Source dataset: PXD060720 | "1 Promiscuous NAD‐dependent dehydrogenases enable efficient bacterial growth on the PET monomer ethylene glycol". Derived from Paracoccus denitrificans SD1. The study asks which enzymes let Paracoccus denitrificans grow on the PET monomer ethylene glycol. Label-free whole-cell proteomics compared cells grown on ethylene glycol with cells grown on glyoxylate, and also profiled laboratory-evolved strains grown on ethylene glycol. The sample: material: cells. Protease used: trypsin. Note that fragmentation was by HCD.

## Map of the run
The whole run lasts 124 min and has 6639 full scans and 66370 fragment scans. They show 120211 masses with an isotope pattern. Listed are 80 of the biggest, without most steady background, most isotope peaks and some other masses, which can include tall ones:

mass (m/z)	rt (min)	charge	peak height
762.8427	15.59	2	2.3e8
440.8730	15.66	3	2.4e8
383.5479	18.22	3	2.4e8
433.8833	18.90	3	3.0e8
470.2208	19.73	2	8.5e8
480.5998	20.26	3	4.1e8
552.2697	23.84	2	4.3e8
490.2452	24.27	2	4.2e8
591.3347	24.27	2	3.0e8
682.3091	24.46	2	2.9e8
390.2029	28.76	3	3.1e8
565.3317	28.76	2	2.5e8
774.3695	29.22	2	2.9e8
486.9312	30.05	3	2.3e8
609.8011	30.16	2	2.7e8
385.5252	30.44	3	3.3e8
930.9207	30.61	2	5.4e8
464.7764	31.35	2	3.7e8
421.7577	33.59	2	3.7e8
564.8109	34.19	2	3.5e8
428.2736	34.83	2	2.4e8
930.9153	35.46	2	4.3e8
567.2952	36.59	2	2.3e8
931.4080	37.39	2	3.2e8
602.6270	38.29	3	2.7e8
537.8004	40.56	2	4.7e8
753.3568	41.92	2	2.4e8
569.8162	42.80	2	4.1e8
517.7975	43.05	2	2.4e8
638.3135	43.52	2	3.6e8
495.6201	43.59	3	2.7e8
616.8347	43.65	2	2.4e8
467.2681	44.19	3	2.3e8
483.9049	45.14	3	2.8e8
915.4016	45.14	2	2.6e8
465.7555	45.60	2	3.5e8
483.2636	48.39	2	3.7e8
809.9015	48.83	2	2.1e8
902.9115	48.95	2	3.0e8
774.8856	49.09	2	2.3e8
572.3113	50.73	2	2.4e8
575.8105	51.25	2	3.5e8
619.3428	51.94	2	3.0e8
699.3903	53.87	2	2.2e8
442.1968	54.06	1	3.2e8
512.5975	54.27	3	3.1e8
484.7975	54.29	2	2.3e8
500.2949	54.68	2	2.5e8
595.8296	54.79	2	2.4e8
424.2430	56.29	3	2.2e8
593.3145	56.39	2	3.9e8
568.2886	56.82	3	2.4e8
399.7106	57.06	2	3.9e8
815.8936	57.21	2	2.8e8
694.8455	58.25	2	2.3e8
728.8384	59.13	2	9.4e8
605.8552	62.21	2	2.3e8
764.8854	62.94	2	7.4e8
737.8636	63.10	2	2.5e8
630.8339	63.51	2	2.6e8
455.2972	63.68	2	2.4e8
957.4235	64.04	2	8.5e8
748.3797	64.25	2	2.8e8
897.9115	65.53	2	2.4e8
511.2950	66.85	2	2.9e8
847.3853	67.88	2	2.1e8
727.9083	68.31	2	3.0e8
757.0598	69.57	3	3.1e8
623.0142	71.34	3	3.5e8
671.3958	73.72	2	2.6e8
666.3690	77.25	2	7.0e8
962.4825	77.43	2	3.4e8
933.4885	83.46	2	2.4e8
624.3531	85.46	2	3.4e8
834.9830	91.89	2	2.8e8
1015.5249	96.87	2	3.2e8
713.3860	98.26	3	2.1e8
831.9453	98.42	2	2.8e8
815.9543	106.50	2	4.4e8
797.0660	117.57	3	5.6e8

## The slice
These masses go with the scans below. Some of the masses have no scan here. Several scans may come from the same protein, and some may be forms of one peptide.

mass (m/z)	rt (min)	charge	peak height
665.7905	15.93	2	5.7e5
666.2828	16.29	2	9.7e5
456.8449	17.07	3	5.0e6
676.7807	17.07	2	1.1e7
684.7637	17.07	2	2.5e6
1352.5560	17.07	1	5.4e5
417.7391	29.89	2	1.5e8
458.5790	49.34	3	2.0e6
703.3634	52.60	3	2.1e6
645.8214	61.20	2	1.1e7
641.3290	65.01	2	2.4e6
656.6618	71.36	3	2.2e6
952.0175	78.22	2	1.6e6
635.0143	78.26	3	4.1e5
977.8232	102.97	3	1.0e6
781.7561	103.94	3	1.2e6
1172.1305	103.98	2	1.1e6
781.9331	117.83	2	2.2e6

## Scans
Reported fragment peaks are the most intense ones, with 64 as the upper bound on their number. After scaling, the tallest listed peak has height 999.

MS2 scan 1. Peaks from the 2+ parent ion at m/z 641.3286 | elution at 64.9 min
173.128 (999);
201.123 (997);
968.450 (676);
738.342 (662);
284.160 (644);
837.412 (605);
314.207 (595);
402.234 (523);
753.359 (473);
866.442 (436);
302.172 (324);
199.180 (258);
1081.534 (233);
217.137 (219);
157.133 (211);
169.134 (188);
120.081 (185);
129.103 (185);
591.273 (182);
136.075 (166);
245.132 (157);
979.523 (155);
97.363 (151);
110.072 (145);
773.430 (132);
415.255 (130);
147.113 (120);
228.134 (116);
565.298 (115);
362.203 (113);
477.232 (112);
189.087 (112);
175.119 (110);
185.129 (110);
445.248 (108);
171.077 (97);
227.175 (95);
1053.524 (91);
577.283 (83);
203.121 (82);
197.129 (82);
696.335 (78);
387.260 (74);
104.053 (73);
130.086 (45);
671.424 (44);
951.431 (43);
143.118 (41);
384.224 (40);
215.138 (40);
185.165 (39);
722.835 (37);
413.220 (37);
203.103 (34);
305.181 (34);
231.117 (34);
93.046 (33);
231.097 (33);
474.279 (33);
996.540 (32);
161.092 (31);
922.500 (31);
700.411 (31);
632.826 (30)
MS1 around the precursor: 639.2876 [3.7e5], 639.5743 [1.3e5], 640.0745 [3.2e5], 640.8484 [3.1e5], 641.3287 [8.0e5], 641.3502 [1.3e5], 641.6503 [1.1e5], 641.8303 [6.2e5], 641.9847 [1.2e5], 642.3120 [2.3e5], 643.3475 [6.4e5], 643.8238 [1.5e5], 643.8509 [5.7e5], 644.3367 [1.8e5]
Fragment ions: 147.113 = y1, 362.203 = y3, 477.232 = y4, 591.273 = y5, 738.342 = y6, 837.412 = y7, 968.450 = y8, 1081.534 = y9, 201.123 = b2, 314.207 = b3, 445.248 = b4, 129.103 = y1-H2O, 130.086 = y1-NH3, 951.431 = y8-NH3, 173.128 = a2, 199.180 = int(LI-CO), 203.121 = int(MV-CO), 217.137 = int(IM-CO), 227.175 = int(LI), 231.117 = int(MV), 245.132 = int(IM), 104.053 = M immonium, 120.081 = F immonium
Ranked matches: {"SLIMVFNDSQK": "very strong, 99%"}
Protein: Peptide methionine sulfoxide reductase MsrA (msrA, A1AZN9)
Probably co-isolated: STLILGMYPSAK [z=2] - 189.087 = b2, 302.172 = b3, 305.181 = y3, 402.234 = y4, 415.255 = b4, 565.298 = y5, 696.335 = y6, 753.359 = y7, 866.442 = y8, 979.523 = y9

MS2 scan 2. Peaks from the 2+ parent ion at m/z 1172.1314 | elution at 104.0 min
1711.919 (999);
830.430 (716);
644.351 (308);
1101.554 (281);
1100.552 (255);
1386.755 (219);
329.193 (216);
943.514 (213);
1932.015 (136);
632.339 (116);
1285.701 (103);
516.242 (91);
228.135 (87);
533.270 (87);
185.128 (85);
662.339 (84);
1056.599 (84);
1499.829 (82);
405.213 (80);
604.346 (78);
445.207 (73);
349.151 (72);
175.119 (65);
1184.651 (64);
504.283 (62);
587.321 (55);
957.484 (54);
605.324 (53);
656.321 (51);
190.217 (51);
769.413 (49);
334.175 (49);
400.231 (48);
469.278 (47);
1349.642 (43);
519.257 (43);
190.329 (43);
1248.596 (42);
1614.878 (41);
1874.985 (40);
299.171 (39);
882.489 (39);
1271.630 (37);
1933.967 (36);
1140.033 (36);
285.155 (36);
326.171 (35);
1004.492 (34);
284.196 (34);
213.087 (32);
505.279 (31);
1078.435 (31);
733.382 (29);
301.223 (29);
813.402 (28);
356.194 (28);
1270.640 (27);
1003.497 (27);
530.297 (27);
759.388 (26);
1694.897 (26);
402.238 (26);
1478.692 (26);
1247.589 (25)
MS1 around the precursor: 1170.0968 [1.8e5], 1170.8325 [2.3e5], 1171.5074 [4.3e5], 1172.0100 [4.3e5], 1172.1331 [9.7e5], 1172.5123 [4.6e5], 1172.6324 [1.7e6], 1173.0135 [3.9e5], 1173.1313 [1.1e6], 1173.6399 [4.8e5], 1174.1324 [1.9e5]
Fragment ions: 175.119 = y1, 605.324 = y4, 662.339 = y5, 733.382 = y6, 830.430 = y7, 943.514 = y8, 1056.599 = y9, 1184.651 = y10, 1285.701 = y11, 1386.755 = y12, 1499.829 = y13, 1614.878 = y14, 1711.919 = y15, 1874.985 = y16, 1932.015 = y17, 185.128 = b2, 284.196 = b3, 469.278 = b5, 632.339 = b6, 813.402 = y7-NH3, 1694.897 = y15-NH3, 957.484 = y17-H2O++, 1270.640 = b12-NH3, 604.346 = a6, 213.087 = int(PD), 228.135 = int(VQ), 285.155 = int(VQG), 299.171 = int(AVQ), 326.171 = int(PDI), 349.151 = int(QGY), 356.194 = int(AVQG), 656.321 = int(PDITTQ)
Ranked matches: {"LAVQGYPDITTQILPAGPFWR": "very strong, 99%"}
Protein: Peptide methionine sulfoxide reductase MsrA (msrA, A1AZN9)

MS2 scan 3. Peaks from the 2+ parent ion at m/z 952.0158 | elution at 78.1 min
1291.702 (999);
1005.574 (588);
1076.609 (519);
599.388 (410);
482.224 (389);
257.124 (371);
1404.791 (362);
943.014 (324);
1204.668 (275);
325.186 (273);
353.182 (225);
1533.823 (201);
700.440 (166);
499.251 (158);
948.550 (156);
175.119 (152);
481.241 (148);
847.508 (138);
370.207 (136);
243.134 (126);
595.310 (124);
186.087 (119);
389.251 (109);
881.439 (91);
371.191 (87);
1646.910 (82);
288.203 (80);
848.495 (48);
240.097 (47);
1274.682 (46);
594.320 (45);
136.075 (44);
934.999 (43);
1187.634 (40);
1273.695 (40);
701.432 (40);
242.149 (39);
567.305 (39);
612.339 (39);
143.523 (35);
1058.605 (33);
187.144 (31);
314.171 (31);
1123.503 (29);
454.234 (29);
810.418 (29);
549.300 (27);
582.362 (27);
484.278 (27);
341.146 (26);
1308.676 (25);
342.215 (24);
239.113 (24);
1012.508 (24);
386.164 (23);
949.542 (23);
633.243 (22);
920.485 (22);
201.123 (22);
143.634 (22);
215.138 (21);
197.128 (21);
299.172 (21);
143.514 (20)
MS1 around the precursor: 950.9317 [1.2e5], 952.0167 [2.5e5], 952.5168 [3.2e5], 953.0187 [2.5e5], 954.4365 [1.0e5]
Fragment ions: 175.119 = y1, 288.203 = y2, 389.251 = y3, 599.388 = y5, 700.440 = y6, 847.508 = y7, 948.550 = y8, 1005.574 = y9, 1076.609 = y10, 1204.668 = y11, 1291.702 = y12, 1404.791 = y13, 1533.823 = y14, 1646.910 = y15, 186.087 = b2, 257.124 = b3, 370.207 = b4, 499.251 = b5, 612.339 = b6, 582.362 = y5-NH3, 1058.605 = y10-H2O, 1187.634 = y11-NH3, 1273.695 = y12-H2O, 1274.682 = y12-NH3, 239.113 = b3-H2O, 240.097 = b3-NH3, 353.182 = b4-NH3, 481.241 = b5-H2O, 482.224 = b5-NH3, 594.320 = b6-H2O, 595.310 = b6-NH3, 881.439 = b9-NH3, 342.215 = a4, 943.014 = parent-H2O++, 187.144 = int(IT-CO), 197.128 = int(IT-H2O), 201.123 = int(IS), 215.138 = int(IT), 242.149 = int(GAL), 243.134 = int(LE), 314.171 = int(ALE), 371.191 = int(GALE)
Ranked matches: {"QGALEISQAGTFTPITIR": "very strong, 99%"}
Protein: Segregation and condensation protein A (Pden_1867, A1B370)

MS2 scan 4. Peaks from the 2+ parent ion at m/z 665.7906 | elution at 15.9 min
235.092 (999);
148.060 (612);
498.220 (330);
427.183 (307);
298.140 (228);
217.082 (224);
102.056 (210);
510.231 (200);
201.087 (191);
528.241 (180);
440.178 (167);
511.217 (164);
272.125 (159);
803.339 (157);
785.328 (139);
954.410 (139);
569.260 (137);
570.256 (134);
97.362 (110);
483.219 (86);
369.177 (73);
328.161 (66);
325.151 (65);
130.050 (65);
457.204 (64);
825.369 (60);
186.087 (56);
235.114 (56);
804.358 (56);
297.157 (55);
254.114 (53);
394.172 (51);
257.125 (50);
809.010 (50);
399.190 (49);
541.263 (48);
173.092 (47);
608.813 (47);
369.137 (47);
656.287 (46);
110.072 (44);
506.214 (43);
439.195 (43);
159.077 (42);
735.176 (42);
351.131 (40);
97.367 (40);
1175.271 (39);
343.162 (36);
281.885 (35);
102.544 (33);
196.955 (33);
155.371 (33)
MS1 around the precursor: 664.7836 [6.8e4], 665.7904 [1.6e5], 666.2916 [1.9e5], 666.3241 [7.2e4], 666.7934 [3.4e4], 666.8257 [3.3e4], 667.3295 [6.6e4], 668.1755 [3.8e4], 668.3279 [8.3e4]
Fragment ions: 148.060 = y1, 235.092 = y2, 506.214 = y5, 803.339 = y8, 201.087 = b2, 272.125 = b3, 343.162 = b4, 457.204 = b5, 528.241 = b6, 825.369 = b9, 954.410 = b10, 130.050 = y1-H2O, 217.082 = y2-H2O, 785.328 = y8-H2O, 254.114 = b3-H2O, 325.151 = b4-H2O, 439.195 = b5-H2O, 440.178 = b5-NH3, 510.231 = b6-H2O, 511.217 = b6-NH3, 102.056 = a1, 173.092 = a2, 159.077 = int(AS), 186.087 = int(AN), 257.125 = int(AAN), 298.140 = int(PAE), 328.161 = int(AAAN), 369.177 = int(APAE), 427.183 = int(PAEE), 498.220 = int(PAEEA), 569.260 = int(PAEEAA)
Ranked matches: {"EAAANAPAEEAASE": "very strong, 99%"}
Protein: Small ribosomal subunit protein bS16 (rpsP, A1B8V3)

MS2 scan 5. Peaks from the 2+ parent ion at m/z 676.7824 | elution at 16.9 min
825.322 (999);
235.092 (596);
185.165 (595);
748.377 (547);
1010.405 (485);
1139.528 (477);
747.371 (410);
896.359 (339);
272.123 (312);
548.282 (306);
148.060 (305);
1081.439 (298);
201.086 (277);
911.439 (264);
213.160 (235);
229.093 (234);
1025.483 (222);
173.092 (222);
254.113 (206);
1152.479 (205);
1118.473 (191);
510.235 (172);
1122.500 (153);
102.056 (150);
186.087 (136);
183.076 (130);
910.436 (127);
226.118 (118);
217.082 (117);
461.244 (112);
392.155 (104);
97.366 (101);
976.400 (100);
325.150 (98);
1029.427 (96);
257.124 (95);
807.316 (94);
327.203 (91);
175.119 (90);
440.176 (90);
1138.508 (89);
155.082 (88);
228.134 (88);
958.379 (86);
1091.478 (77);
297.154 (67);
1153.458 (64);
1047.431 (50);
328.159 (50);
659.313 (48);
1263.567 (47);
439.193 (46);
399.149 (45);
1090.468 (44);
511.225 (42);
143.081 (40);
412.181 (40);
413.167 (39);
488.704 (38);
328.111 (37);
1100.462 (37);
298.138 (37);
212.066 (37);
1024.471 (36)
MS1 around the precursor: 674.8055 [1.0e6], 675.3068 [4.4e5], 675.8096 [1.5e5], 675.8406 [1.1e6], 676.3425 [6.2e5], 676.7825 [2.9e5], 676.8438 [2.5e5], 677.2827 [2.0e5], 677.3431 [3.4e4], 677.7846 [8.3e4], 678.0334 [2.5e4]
Against scan 4, the neutral mass is about 21.98 Da heavier. The peaks in common include scan 4's b2, b3, y1 and y2. Shifted by that mass: scan 4's b10 to 976.400, y8 to 825.322.
Fragment ions: 148.060 = y1, 235.092 = y2, 825.322 = y8, 896.359 = y9, 1010.405 = y10, 1081.439 = y11, 1152.479 = y12, 201.086 = b2, 272.123 = b3, 976.400 = b10, 1047.431 = b11, 1118.473 = b12, 217.082 = y2-H2O, 807.316 = y8-H2O, 183.076 = b2-H2O, 254.113 = b3-H2O, 325.150 = b4-H2O, 439.193 = b5-H2O, 440.176 = b5-NH3, 510.235 = b6-H2O, 958.379 = b10-H2O, 1029.427 = b11-H2O, 1100.462 = b12-H2O, 102.056 = a1, 173.092 = a2, 143.081 = int(AA), 186.087 = int(AN), 257.124 = int(AAN), 298.138 = int(PAE), 328.159 = int(AAAN)
Ranked matches: {"EAAANAPAEEAASE with a sodium ion in place of a proton (+21.982 Da) (unlocalised)": "strong, 90%"}
Protein: Small ribosomal subunit protein bS16 (rpsP, A1B8V3)

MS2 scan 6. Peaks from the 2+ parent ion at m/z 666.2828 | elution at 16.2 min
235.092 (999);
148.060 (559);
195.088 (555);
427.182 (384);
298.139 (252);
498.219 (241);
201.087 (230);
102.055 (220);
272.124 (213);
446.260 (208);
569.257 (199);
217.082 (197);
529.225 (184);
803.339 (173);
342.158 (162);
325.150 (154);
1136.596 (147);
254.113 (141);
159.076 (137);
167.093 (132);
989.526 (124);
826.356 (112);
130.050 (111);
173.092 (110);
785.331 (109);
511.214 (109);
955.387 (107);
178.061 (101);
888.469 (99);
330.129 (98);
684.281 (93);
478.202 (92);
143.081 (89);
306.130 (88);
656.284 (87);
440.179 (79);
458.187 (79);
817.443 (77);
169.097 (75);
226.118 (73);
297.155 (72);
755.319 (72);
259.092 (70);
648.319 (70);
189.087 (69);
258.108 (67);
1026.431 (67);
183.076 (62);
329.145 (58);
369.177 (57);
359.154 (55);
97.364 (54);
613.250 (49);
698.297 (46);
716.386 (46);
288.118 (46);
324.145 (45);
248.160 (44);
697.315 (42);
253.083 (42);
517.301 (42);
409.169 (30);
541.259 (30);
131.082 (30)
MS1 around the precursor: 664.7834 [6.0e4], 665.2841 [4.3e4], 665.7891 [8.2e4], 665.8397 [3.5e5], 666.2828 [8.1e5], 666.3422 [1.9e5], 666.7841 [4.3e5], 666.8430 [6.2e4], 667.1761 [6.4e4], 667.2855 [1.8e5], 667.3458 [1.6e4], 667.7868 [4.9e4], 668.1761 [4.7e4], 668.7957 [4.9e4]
Relative to scan 4, the neutral mass is about 0.98 Da heavier. The peaks in common include that scan's b2, b3, y1, y2 and y8. Moved by the same mass: that scan's b5 to 458.187, b6 to 529.225, b9 to 826.356.
Fragment ions: 148.060 = y1, 235.092 = y2, 306.130 = y3, 803.339 = y8, 201.087 = b2, 272.124 = b3, 458.187 = b5, 529.225 = b6, 697.315 = b8, 826.356 = b9, 1026.431 = b11, 130.050 = y1-H2O, 217.082 = y2-H2O, 288.118 = y3-H2O, 359.154 = y4-H2O, 785.331 = y8-H2O, 183.076 = b2-H2O, 254.113 = b3-H2O, 325.150 = b4-H2O, 440.179 = b5-H2O, 511.214 = b6-H2O, 102.055 = a1, 173.092 = a2, 131.082 = int(AS-CO), 143.081 = int(AA), 159.076 = int(AS), 169.097 = int(AP), 258.108 = int(AAN(+0.98)), 259.092 = int(EE), 298.139 = int(PAE), 329.145 = int(AAAN(+0.98)), 330.129 = int(AEE), 369.177 = int(APAE), 427.182 = int(PAEE), 498.219 = int(PAEEA), 569.257 = int(PAEEAA)
Ranked matches: {"EAAAN(+0.98)APAEEAASE": "very strong, 99%"}
Protein: Small ribosomal subunit protein bS16 (rpsP, A1B8V3)

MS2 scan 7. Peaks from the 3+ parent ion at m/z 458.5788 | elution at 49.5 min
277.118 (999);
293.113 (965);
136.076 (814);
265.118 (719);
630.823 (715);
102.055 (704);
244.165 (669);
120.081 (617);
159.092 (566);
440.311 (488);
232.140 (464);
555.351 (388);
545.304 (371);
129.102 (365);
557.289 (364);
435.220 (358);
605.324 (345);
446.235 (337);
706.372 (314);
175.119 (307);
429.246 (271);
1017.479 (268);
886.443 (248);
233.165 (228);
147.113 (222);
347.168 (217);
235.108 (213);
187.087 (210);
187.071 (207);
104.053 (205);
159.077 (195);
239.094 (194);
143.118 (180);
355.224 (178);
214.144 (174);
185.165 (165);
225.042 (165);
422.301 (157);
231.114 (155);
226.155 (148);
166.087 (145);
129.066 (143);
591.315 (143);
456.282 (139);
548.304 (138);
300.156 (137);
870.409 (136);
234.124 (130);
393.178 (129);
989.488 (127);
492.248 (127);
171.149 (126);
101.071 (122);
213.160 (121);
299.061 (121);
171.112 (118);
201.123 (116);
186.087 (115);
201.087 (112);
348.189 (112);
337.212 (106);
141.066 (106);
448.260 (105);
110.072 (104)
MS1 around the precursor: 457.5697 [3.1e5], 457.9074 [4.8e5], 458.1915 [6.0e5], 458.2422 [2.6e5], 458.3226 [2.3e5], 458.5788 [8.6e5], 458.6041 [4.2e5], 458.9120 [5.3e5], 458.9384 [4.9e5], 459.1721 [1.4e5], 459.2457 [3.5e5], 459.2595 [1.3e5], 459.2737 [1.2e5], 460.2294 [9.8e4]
Fragment ions: 147.113 = y1, 244.165 = y2, 557.289 = y10++, 630.823 = y11++, 129.102 = y1-H2O, 226.155 = y2-H2O, 233.165 = a2, 102.055 = E immonium, 104.053 = M immonium, 120.081 = F immonium
Ranked matches: {"IFGRPLDAEMPK": "strong, 90%"}
Protein: Peptide methionine sulfoxide reductase MsrA (msrA, A1AZN9)

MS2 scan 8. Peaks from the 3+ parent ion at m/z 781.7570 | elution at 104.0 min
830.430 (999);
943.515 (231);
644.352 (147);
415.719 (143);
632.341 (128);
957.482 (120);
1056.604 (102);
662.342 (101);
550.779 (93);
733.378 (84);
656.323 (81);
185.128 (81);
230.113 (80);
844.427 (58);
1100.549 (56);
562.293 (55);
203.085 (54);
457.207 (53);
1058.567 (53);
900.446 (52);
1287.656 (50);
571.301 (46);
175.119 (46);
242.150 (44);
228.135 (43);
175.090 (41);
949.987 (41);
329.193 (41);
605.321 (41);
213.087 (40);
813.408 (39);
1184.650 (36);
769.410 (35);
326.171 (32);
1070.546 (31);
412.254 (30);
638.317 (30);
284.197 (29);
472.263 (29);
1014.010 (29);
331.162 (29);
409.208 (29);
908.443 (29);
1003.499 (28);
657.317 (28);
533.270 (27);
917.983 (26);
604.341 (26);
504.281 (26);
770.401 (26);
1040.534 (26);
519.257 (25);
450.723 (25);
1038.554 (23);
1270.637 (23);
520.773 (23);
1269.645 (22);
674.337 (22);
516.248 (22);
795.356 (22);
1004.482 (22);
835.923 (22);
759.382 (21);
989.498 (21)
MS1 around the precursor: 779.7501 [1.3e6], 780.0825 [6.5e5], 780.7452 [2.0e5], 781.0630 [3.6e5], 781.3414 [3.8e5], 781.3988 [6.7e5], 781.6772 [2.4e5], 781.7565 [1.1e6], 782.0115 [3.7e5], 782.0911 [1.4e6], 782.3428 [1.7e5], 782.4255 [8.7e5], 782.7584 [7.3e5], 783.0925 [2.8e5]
Same neutral mass as scan 2, in a different charge state and at about the same time. Shared peaks include scan 2's y1, y4, y5, y6, y7, y8, y9 and y10.
Fragment ions: 175.119 = y1, 605.321 = y4, 662.342 = y5, 733.378 = y6, 830.430 = y7, 415.719 = y7++, 943.515 = y8, 472.263 = y8++, 1056.604 = y9, 1184.650 = y10, 185.128 = b2, 284.197 = b3, 412.254 = b4, 632.341 = b6, 844.427 = b8, 1287.656 = b12, 813.408 = y7-NH3, 1040.534 = b10-H2O, 1269.645 = b12-H2O, 1270.637 = b12-NH3, 213.087 = int(PD), 228.135 = int(VQ), 230.113 = int(TQ), 242.150 = int(QI), 326.171 = int(PDI), 331.162 = int(TTQ), 656.323 = int(PDITTQ)
Ranked matches: {"LAVQGYPDITTQILPAGPFWR": "very strong, 99%"}
Protein: Peptide methionine sulfoxide reductase MsrA (msrA, A1AZN9)

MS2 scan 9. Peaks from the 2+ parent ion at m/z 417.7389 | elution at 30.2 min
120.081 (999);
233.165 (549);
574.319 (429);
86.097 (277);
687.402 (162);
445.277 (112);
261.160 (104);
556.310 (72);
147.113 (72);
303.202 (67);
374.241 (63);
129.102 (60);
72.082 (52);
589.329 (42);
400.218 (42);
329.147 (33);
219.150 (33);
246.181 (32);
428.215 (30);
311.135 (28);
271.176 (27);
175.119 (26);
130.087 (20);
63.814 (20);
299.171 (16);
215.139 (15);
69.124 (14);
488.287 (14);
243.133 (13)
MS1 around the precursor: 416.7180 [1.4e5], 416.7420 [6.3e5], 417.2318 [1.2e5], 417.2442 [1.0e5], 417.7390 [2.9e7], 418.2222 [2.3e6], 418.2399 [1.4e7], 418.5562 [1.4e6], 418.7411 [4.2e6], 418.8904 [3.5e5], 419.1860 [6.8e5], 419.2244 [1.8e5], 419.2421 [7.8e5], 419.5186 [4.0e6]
Fragment ions: 147.113 = y1, 246.181 = y2, 303.202 = y3, 374.241 = y4, 445.277 = y5, 574.319 = y6, 687.402 = y7, 261.160 = b2, 129.102 = y1-H2O, 130.087 = y1-NH3, 556.310 = y6-H2O, 233.165 = a2, 215.139 = int(LE-CO), 243.133 = int(LE), 299.171 = int(AAGV), 329.147 = int(EAAG), 72.082 = V immonium, 86.097 = L/I immonium, 120.081 = F immonium
Ranked matches: {"FLEAAGVK": "very strong, 99%"}
Protein: Small ribosomal subunit protein bS16 (rpsP, A1B8V3)

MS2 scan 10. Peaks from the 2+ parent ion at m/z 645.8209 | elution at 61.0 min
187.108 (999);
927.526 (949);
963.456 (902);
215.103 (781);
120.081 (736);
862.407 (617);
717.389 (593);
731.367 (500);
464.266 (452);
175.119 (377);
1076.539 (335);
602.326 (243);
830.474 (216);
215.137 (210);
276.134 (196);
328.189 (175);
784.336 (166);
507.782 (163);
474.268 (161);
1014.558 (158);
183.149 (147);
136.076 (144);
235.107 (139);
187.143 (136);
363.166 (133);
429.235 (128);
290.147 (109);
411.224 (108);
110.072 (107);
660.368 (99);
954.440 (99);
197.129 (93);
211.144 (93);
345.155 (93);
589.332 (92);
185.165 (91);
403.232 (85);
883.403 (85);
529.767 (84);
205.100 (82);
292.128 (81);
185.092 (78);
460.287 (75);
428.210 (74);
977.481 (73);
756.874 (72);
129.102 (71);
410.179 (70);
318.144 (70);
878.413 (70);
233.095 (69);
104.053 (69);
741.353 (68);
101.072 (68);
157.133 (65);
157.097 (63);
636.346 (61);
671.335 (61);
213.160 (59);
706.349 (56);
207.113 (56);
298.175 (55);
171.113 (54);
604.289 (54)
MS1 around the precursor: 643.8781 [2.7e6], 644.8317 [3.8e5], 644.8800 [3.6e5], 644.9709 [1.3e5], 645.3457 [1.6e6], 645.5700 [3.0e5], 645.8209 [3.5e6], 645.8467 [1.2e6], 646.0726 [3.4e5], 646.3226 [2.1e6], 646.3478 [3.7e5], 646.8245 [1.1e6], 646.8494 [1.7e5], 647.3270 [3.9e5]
Fragment ions: 175.119 = y1, 290.147 = y2, 403.232 = y3, 474.268 = y4, 602.326 = y5, 731.367 = y6, 862.407 = y7, 963.456 = y8, 1076.539 = y9, 215.103 = b2, 328.189 = b3, 429.235 = b4, 529.767 = y9-H2O++, 411.224 = b4-H2O, 187.108 = a2, 185.165 = int(VL-CO), 187.143 = int(LT-CO), 197.129 = int(LT-H2O), 205.100 = int(TM-CO), 213.160 = int(VL), 215.137 = int(LT), 233.095 = int(TM), 101.072 = Q immonium, 104.053 = M immonium
Ranked matches: {"DVLTMEQALDR": "very strong, 99%"}
Protein: Segregation and condensation protein A (Pden_1867, A1B370)
Probably co-isolated: AGFSPLGAETALR [z=2] - 276.134 = b3, 363.166 = b4, 460.287 = y4, 589.332 = y5, 660.368 = y6, 717.389 = y7, 830.474 = y8, 927.526 = y9, 1014.558 = y10

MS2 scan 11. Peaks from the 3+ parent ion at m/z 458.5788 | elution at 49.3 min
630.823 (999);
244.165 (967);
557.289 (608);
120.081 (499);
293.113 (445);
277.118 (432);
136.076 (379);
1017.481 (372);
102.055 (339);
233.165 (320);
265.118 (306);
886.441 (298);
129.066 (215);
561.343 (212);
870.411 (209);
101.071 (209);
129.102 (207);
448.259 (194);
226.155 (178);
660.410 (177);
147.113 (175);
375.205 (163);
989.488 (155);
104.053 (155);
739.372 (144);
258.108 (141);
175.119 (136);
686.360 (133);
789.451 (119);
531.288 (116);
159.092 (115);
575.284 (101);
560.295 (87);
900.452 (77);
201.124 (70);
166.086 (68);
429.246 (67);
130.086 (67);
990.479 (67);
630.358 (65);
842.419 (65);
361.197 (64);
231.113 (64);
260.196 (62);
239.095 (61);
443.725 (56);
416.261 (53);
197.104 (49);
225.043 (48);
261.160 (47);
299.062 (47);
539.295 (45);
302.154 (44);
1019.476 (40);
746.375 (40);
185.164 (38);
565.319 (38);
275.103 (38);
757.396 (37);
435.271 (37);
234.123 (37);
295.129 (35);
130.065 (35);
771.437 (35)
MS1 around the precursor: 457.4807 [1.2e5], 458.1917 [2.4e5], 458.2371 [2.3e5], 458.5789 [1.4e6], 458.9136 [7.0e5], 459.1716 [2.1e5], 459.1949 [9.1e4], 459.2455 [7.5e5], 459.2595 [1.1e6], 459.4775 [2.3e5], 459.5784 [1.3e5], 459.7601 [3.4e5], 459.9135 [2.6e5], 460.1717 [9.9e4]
The same precursor as scan 7 and at about the same time. The peaks in common include scan 7's y1, y2, y10++ and y11++.
Fragment ions: 147.113 = y1, 244.165 = y2, 375.205 = y3, 575.284 = y5, 900.452 = y8, 557.289 = y10++, 630.823 = y11++, 261.160 = b2, 129.102 = y1-H2O, 130.086 = y1-NH3, 226.155 = y2-H2O, 233.165 = a2, 361.197 = int(FGR), 102.055 = E immonium, 104.053 = M immonium, 120.081 = F immonium
Ranked matches: {"IFGRPLDAEMPK": "very strong, 98%"}
Protein: Peptide methionine sulfoxide reductase MsrA (msrA, A1AZN9)

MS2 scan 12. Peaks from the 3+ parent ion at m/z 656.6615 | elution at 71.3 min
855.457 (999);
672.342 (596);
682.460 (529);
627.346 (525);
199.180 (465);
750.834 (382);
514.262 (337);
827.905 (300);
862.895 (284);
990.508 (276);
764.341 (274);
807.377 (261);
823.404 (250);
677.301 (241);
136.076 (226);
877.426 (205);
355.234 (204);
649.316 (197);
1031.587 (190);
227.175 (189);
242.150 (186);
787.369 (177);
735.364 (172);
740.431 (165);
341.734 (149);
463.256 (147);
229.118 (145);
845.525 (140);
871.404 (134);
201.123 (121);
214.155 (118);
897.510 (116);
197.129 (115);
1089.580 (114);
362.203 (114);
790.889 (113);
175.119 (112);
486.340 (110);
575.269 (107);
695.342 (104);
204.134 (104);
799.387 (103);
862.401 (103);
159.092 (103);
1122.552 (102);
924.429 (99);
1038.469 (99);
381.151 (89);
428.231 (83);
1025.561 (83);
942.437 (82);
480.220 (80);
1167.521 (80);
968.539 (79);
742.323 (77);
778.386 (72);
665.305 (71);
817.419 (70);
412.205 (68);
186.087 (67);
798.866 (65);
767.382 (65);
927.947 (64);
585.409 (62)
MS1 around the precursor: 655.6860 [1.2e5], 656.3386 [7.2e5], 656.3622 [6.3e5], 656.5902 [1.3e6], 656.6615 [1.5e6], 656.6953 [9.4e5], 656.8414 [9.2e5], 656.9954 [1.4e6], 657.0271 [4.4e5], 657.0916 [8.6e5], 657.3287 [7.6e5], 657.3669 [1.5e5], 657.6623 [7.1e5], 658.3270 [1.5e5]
Fragment ions: 175.119 = y1, 672.342 = y6, 787.369 = y7, 924.429 = y8, 1038.469 = y9, 1167.521 = y10, 677.301 = y11++, 750.834 = y12++, 807.377 = y13++, 871.404 = y14++, 927.947 = y15++, 227.175 = b2, 355.234 = b3, 742.323 = y12-NH3++, 798.866 = y13-NH3++, 862.401 = y14-H2O++, 862.895 = y14-NH3++, 199.180 = a2, 381.151 = int(ENH), 159.092 = W immonium
Ranked matches: {"LLQIFWENHDPTQGNR": "very strong, 99%"}
Protein: Peptide methionine sulfoxide reductase MsrA (msrA, A1AZN9)
Probably co-isolated: LREDILDLGQADGHVLIDGETGTGK [z=4] - 204.134 = y2, 362.203 = y4, 514.262 = b4, 627.346 = b5, 649.316 = y7, 740.431 = b6, 764.341 = y8, 855.457 = b7, 877.426 = y9, 968.539 = b8, 990.508 = y10, 1025.561 = b9, 1089.580 = y11

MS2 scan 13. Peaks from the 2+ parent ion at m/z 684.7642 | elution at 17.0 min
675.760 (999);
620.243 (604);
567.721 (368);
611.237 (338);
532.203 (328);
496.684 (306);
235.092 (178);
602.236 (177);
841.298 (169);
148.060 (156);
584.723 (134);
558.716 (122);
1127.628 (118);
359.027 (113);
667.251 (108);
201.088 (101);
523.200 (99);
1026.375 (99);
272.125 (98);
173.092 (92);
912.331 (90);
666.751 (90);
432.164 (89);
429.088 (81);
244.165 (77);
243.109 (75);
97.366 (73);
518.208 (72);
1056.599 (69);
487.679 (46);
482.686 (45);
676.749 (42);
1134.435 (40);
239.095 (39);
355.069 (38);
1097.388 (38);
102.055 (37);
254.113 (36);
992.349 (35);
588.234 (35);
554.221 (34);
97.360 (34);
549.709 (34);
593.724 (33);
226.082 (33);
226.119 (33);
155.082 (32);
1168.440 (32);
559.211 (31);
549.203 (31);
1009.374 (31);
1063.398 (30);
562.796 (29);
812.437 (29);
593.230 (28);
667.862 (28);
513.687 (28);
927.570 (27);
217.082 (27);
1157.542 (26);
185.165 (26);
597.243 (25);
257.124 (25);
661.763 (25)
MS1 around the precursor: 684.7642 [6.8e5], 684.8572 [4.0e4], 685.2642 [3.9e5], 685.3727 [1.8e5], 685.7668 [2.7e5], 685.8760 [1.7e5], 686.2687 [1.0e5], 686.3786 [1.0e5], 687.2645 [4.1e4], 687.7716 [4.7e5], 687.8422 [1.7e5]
Compared with scan 4, the neutral mass is about 37.95 Da heavier. The peaks in common include scan 4's b2, b3, y1 and y2. Shifted by that mass: scan 4's b10 to 992.349, y8 to 841.298.
Fragment ions: 148.060 = y1, 235.092 = y2, 841.298 = y8, 912.331 = y9, 1026.375 = y10, 1097.388 = y11, 1168.440 = y12, 201.088 = b2, 272.125 = b3, 992.349 = b10, 1063.398 = b11, 1134.435 = b12, 217.082 = y2-H2O, 254.113 = b3-H2O, 102.055 = a1, 173.092 = a2, 675.760 = parent-H2O++, 257.124 = int(AAN)
Ranked matches: {"EAAANAPAEEAASE with a calcium ion in place of two protons (+37.947 Da) (unlocalised)": "strong, 90%"}
Protein: Small ribosomal subunit protein bS16 (rpsP, A1B8V3)

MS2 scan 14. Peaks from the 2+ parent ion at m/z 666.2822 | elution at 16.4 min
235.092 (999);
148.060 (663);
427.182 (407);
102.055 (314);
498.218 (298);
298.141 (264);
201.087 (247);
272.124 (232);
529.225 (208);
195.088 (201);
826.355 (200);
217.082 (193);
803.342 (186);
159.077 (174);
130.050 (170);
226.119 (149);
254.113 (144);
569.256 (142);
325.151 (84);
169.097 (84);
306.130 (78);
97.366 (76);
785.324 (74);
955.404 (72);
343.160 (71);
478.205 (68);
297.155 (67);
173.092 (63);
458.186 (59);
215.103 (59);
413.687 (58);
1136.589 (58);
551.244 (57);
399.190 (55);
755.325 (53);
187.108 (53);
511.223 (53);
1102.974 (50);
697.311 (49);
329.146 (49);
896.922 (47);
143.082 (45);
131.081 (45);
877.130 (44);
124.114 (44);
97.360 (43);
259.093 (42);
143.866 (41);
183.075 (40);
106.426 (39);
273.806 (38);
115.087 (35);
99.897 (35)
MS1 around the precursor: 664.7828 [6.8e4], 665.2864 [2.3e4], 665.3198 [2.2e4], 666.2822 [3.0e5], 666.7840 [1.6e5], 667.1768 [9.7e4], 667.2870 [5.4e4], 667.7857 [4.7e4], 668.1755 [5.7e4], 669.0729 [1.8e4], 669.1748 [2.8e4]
The same precursor as scan 6 and at about the same time. Shared peaks include that scan's b5, b6, b8, b9, y1, y2, y3 and y8.
Fragment ions: 148.060 = y1, 235.092 = y2, 306.130 = y3, 803.342 = y8, 201.087 = b2, 272.124 = b3, 343.160 = b4, 458.186 = b5, 529.225 = b6, 697.311 = b8, 826.355 = b9, 955.404 = b10, 130.050 = y1-H2O, 217.082 = y2-H2O, 785.324 = y8-H2O, 183.075 = b2-H2O, 254.113 = b3-H2O, 325.151 = b4-H2O, 102.055 = a1, 173.092 = a2, 115.087 = int(AA-CO), 131.081 = int(AS-CO), 143.082 = int(AA), 159.077 = int(AS), 169.097 = int(AP), 259.093 = int(EE), 298.141 = int(PAE), 329.146 = int(AAAN(+0.98)), 427.182 = int(PAEE), 498.218 = int(PAEEA), 569.256 = int(PAEEAA)
Ranked matches: {"EAAAN(+0.98)APAEEAASE": "very strong, 99%"}
Protein: Small ribosomal subunit protein bS16 (rpsP, A1B8V3)

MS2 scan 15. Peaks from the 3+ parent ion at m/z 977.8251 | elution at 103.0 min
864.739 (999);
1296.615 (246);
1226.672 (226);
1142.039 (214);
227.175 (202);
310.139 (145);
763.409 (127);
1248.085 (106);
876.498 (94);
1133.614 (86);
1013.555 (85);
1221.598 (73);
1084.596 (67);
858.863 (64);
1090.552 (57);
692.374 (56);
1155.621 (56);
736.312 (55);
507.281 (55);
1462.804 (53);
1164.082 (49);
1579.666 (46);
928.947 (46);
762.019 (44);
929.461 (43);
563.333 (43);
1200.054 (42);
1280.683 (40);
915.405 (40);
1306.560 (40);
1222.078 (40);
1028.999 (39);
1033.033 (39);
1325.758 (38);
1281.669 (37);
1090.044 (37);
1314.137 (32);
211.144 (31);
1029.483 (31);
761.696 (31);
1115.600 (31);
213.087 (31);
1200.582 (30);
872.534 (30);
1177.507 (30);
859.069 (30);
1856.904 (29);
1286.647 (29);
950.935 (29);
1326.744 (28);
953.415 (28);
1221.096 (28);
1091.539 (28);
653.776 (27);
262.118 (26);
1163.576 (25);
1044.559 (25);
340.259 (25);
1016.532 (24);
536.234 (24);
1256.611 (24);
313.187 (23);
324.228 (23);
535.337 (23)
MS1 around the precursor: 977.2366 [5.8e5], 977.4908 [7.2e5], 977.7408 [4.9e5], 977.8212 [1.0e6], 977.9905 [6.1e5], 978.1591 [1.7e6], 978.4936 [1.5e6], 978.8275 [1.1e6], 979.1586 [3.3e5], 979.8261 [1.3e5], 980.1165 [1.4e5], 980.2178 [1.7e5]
Fragment ions: 692.374 = y5, 763.409 = y6, 876.498 = y7, 1013.555 = y8, 507.281 = y8++, 1084.596 = y9, 1155.621 = y10, 1286.647 = y11, 1856.904 = y17, 928.947 = y17++, 1028.999 = y19++, 1142.039 = y21++, 1248.085 = y23++, 1296.615 = y24++, 864.739 = y24+++, 227.175 = b2, 340.259 = b3, 310.139 = int(PPD), 324.228 = int(LLP), 536.234 = int(PPDPE)
Ranked matches: {"LLLPPDPEAEGPSAEEMAAHLAFQLER": "very strong, 99%"}
Protein: Segregation and condensation protein A (Pden_1867, A1B370)

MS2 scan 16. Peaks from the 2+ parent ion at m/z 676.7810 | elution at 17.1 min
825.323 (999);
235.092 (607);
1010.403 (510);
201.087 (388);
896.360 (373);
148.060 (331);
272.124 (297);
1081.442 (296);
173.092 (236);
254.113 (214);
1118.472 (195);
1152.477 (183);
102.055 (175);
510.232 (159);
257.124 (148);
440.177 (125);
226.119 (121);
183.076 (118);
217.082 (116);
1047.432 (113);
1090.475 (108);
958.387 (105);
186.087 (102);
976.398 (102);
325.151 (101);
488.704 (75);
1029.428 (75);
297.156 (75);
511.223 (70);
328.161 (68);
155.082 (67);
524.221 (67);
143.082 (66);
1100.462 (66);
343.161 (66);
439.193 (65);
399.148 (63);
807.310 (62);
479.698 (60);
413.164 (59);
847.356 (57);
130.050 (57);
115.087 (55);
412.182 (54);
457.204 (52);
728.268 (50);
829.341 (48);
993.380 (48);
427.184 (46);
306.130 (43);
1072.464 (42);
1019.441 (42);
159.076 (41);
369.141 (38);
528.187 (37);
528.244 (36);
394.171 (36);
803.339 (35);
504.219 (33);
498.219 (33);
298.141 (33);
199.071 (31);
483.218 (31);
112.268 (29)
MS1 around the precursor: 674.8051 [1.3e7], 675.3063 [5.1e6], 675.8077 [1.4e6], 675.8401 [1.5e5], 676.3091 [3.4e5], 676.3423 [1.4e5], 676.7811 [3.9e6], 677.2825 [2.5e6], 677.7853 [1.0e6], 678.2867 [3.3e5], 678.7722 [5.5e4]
The same precursor as scan 5 and at about the same time. A modification may sit on another residue here, which would move the fragments between the two sites. Recurring here: that scan's b12, y1, y2, y8, y9, y10, y11 and y12.
Fragment ions: 148.060 = y1, 235.092 = y2, 306.130 = y3, 728.268 = y7, 825.323 = y8, 896.360 = y9, 1010.403 = y10, 1081.442 = y11, 1152.477 = y12, 201.087 = b2, 272.124 = b3, 343.161 = b4, 457.204 = b5, 528.244 = b6, 847.356 = b9, 976.398 = b10, 1047.432 = b11, 1118.472 = b12, 130.050 = y1-H2O, 217.082 = y2-H2O, 807.310 = y8-H2O, 993.380 = y10-NH3, 183.076 = b2-H2O, 254.113 = b3-H2O, 325.151 = b4-H2O, 439.193 = b5-H2O, 440.177 = b5-NH3, 510.232 = b6-H2O, 829.341 = b9-H2O, 958.387 = b10-H2O, 1029.428 = b11-H2O, 1100.462 = b12-H2O, 102.055 = a1, 173.092 = a2, 1019.441 = a11, 1090.475 = a12, 115.087 = int(AA-CO), 143.082 = int(AA), 159.076 = int(AS), 186.087 = int(AN), 257.124 = int(AAN), 328.161 = int(AAAN)
Ranked matches: {"EAAANAPAEEAASE, carrying a sodium ion in place of a proton (+21.982 Da) at an undetermined site": "strong, 90%"}
Protein: Small ribosomal subunit protein bS16 (rpsP, A1B8V3)

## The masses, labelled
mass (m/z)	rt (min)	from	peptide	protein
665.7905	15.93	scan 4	EAAANAPAEEAASE	rpsP
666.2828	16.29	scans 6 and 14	EAAAN(+0.98)APAEEAASE	rpsP
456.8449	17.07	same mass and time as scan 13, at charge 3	EAAANAPAEEAASE with a calcium ion in place of two protons (+37.947 Da) (unlocalised)	rpsP
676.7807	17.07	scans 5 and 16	EAAANAPAEEAASE, carrying a sodium ion in place of a proton (+21.982 Da) at an undetermined site	rpsP
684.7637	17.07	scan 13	EAAANAPAEEAASE plus a calcium ion in place of two protons (+37.947 Da), site not determined	rpsP
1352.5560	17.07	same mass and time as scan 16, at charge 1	EAAANAPAEEAASE, carrying a sodium ion in place of a proton (+21.982 Da) at an undetermined site	rpsP
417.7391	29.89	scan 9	FLEAAGVK	rpsP
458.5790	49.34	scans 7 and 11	IFGRPLDAEMPK	msrA
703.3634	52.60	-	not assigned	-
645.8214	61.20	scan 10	DVLTMEQALDR	Segregation and condensation protein A (A1B370)
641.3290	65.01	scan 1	SLIMVFNDSQK	msrA
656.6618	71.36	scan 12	LLQIFWENHDPTQGNR	msrA
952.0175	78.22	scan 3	QGALEISQAGTFTPITIR	Segregation and condensation protein A (A1B370)
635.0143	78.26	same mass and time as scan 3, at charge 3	QGALEISQAGTFTPITIR	Segregation and condensation protein A (A1B370)
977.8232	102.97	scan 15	LLLPPDPEAEGPSAEEMAAHLAFQLER	Segregation and condensation protein A (A1B370)
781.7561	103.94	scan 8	LAVQGYPDITTQILPAGPFWR	msrA
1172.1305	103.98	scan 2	LAVQGYPDITTQILPAGPFWR	msrA
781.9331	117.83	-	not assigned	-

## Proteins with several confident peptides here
- Scans 1, 2, 7, 8, 11 and 12: 4 peptides of Peptide methionine sulfoxide reductase MsrA (msrA, A1AZN9). These scans cover residues 8-19, 89-104, 115-125 and 139-159 of its 194 residues.
- Scans 3, 10 and 15: 3 peptides of Segregation and condensation protein A (Pden_1867, A1B370). These scans cover residues 114-140, 207-217 and 263-280 of its 284 residues.
- Scans 4, 5, 6, 9, 13, 14 and 16: 2 peptides of Small ribosomal subunit protein bS16 (rpsP, A1B8V3). These scans cover residues 76-83 and 111-124 of its 124 residues.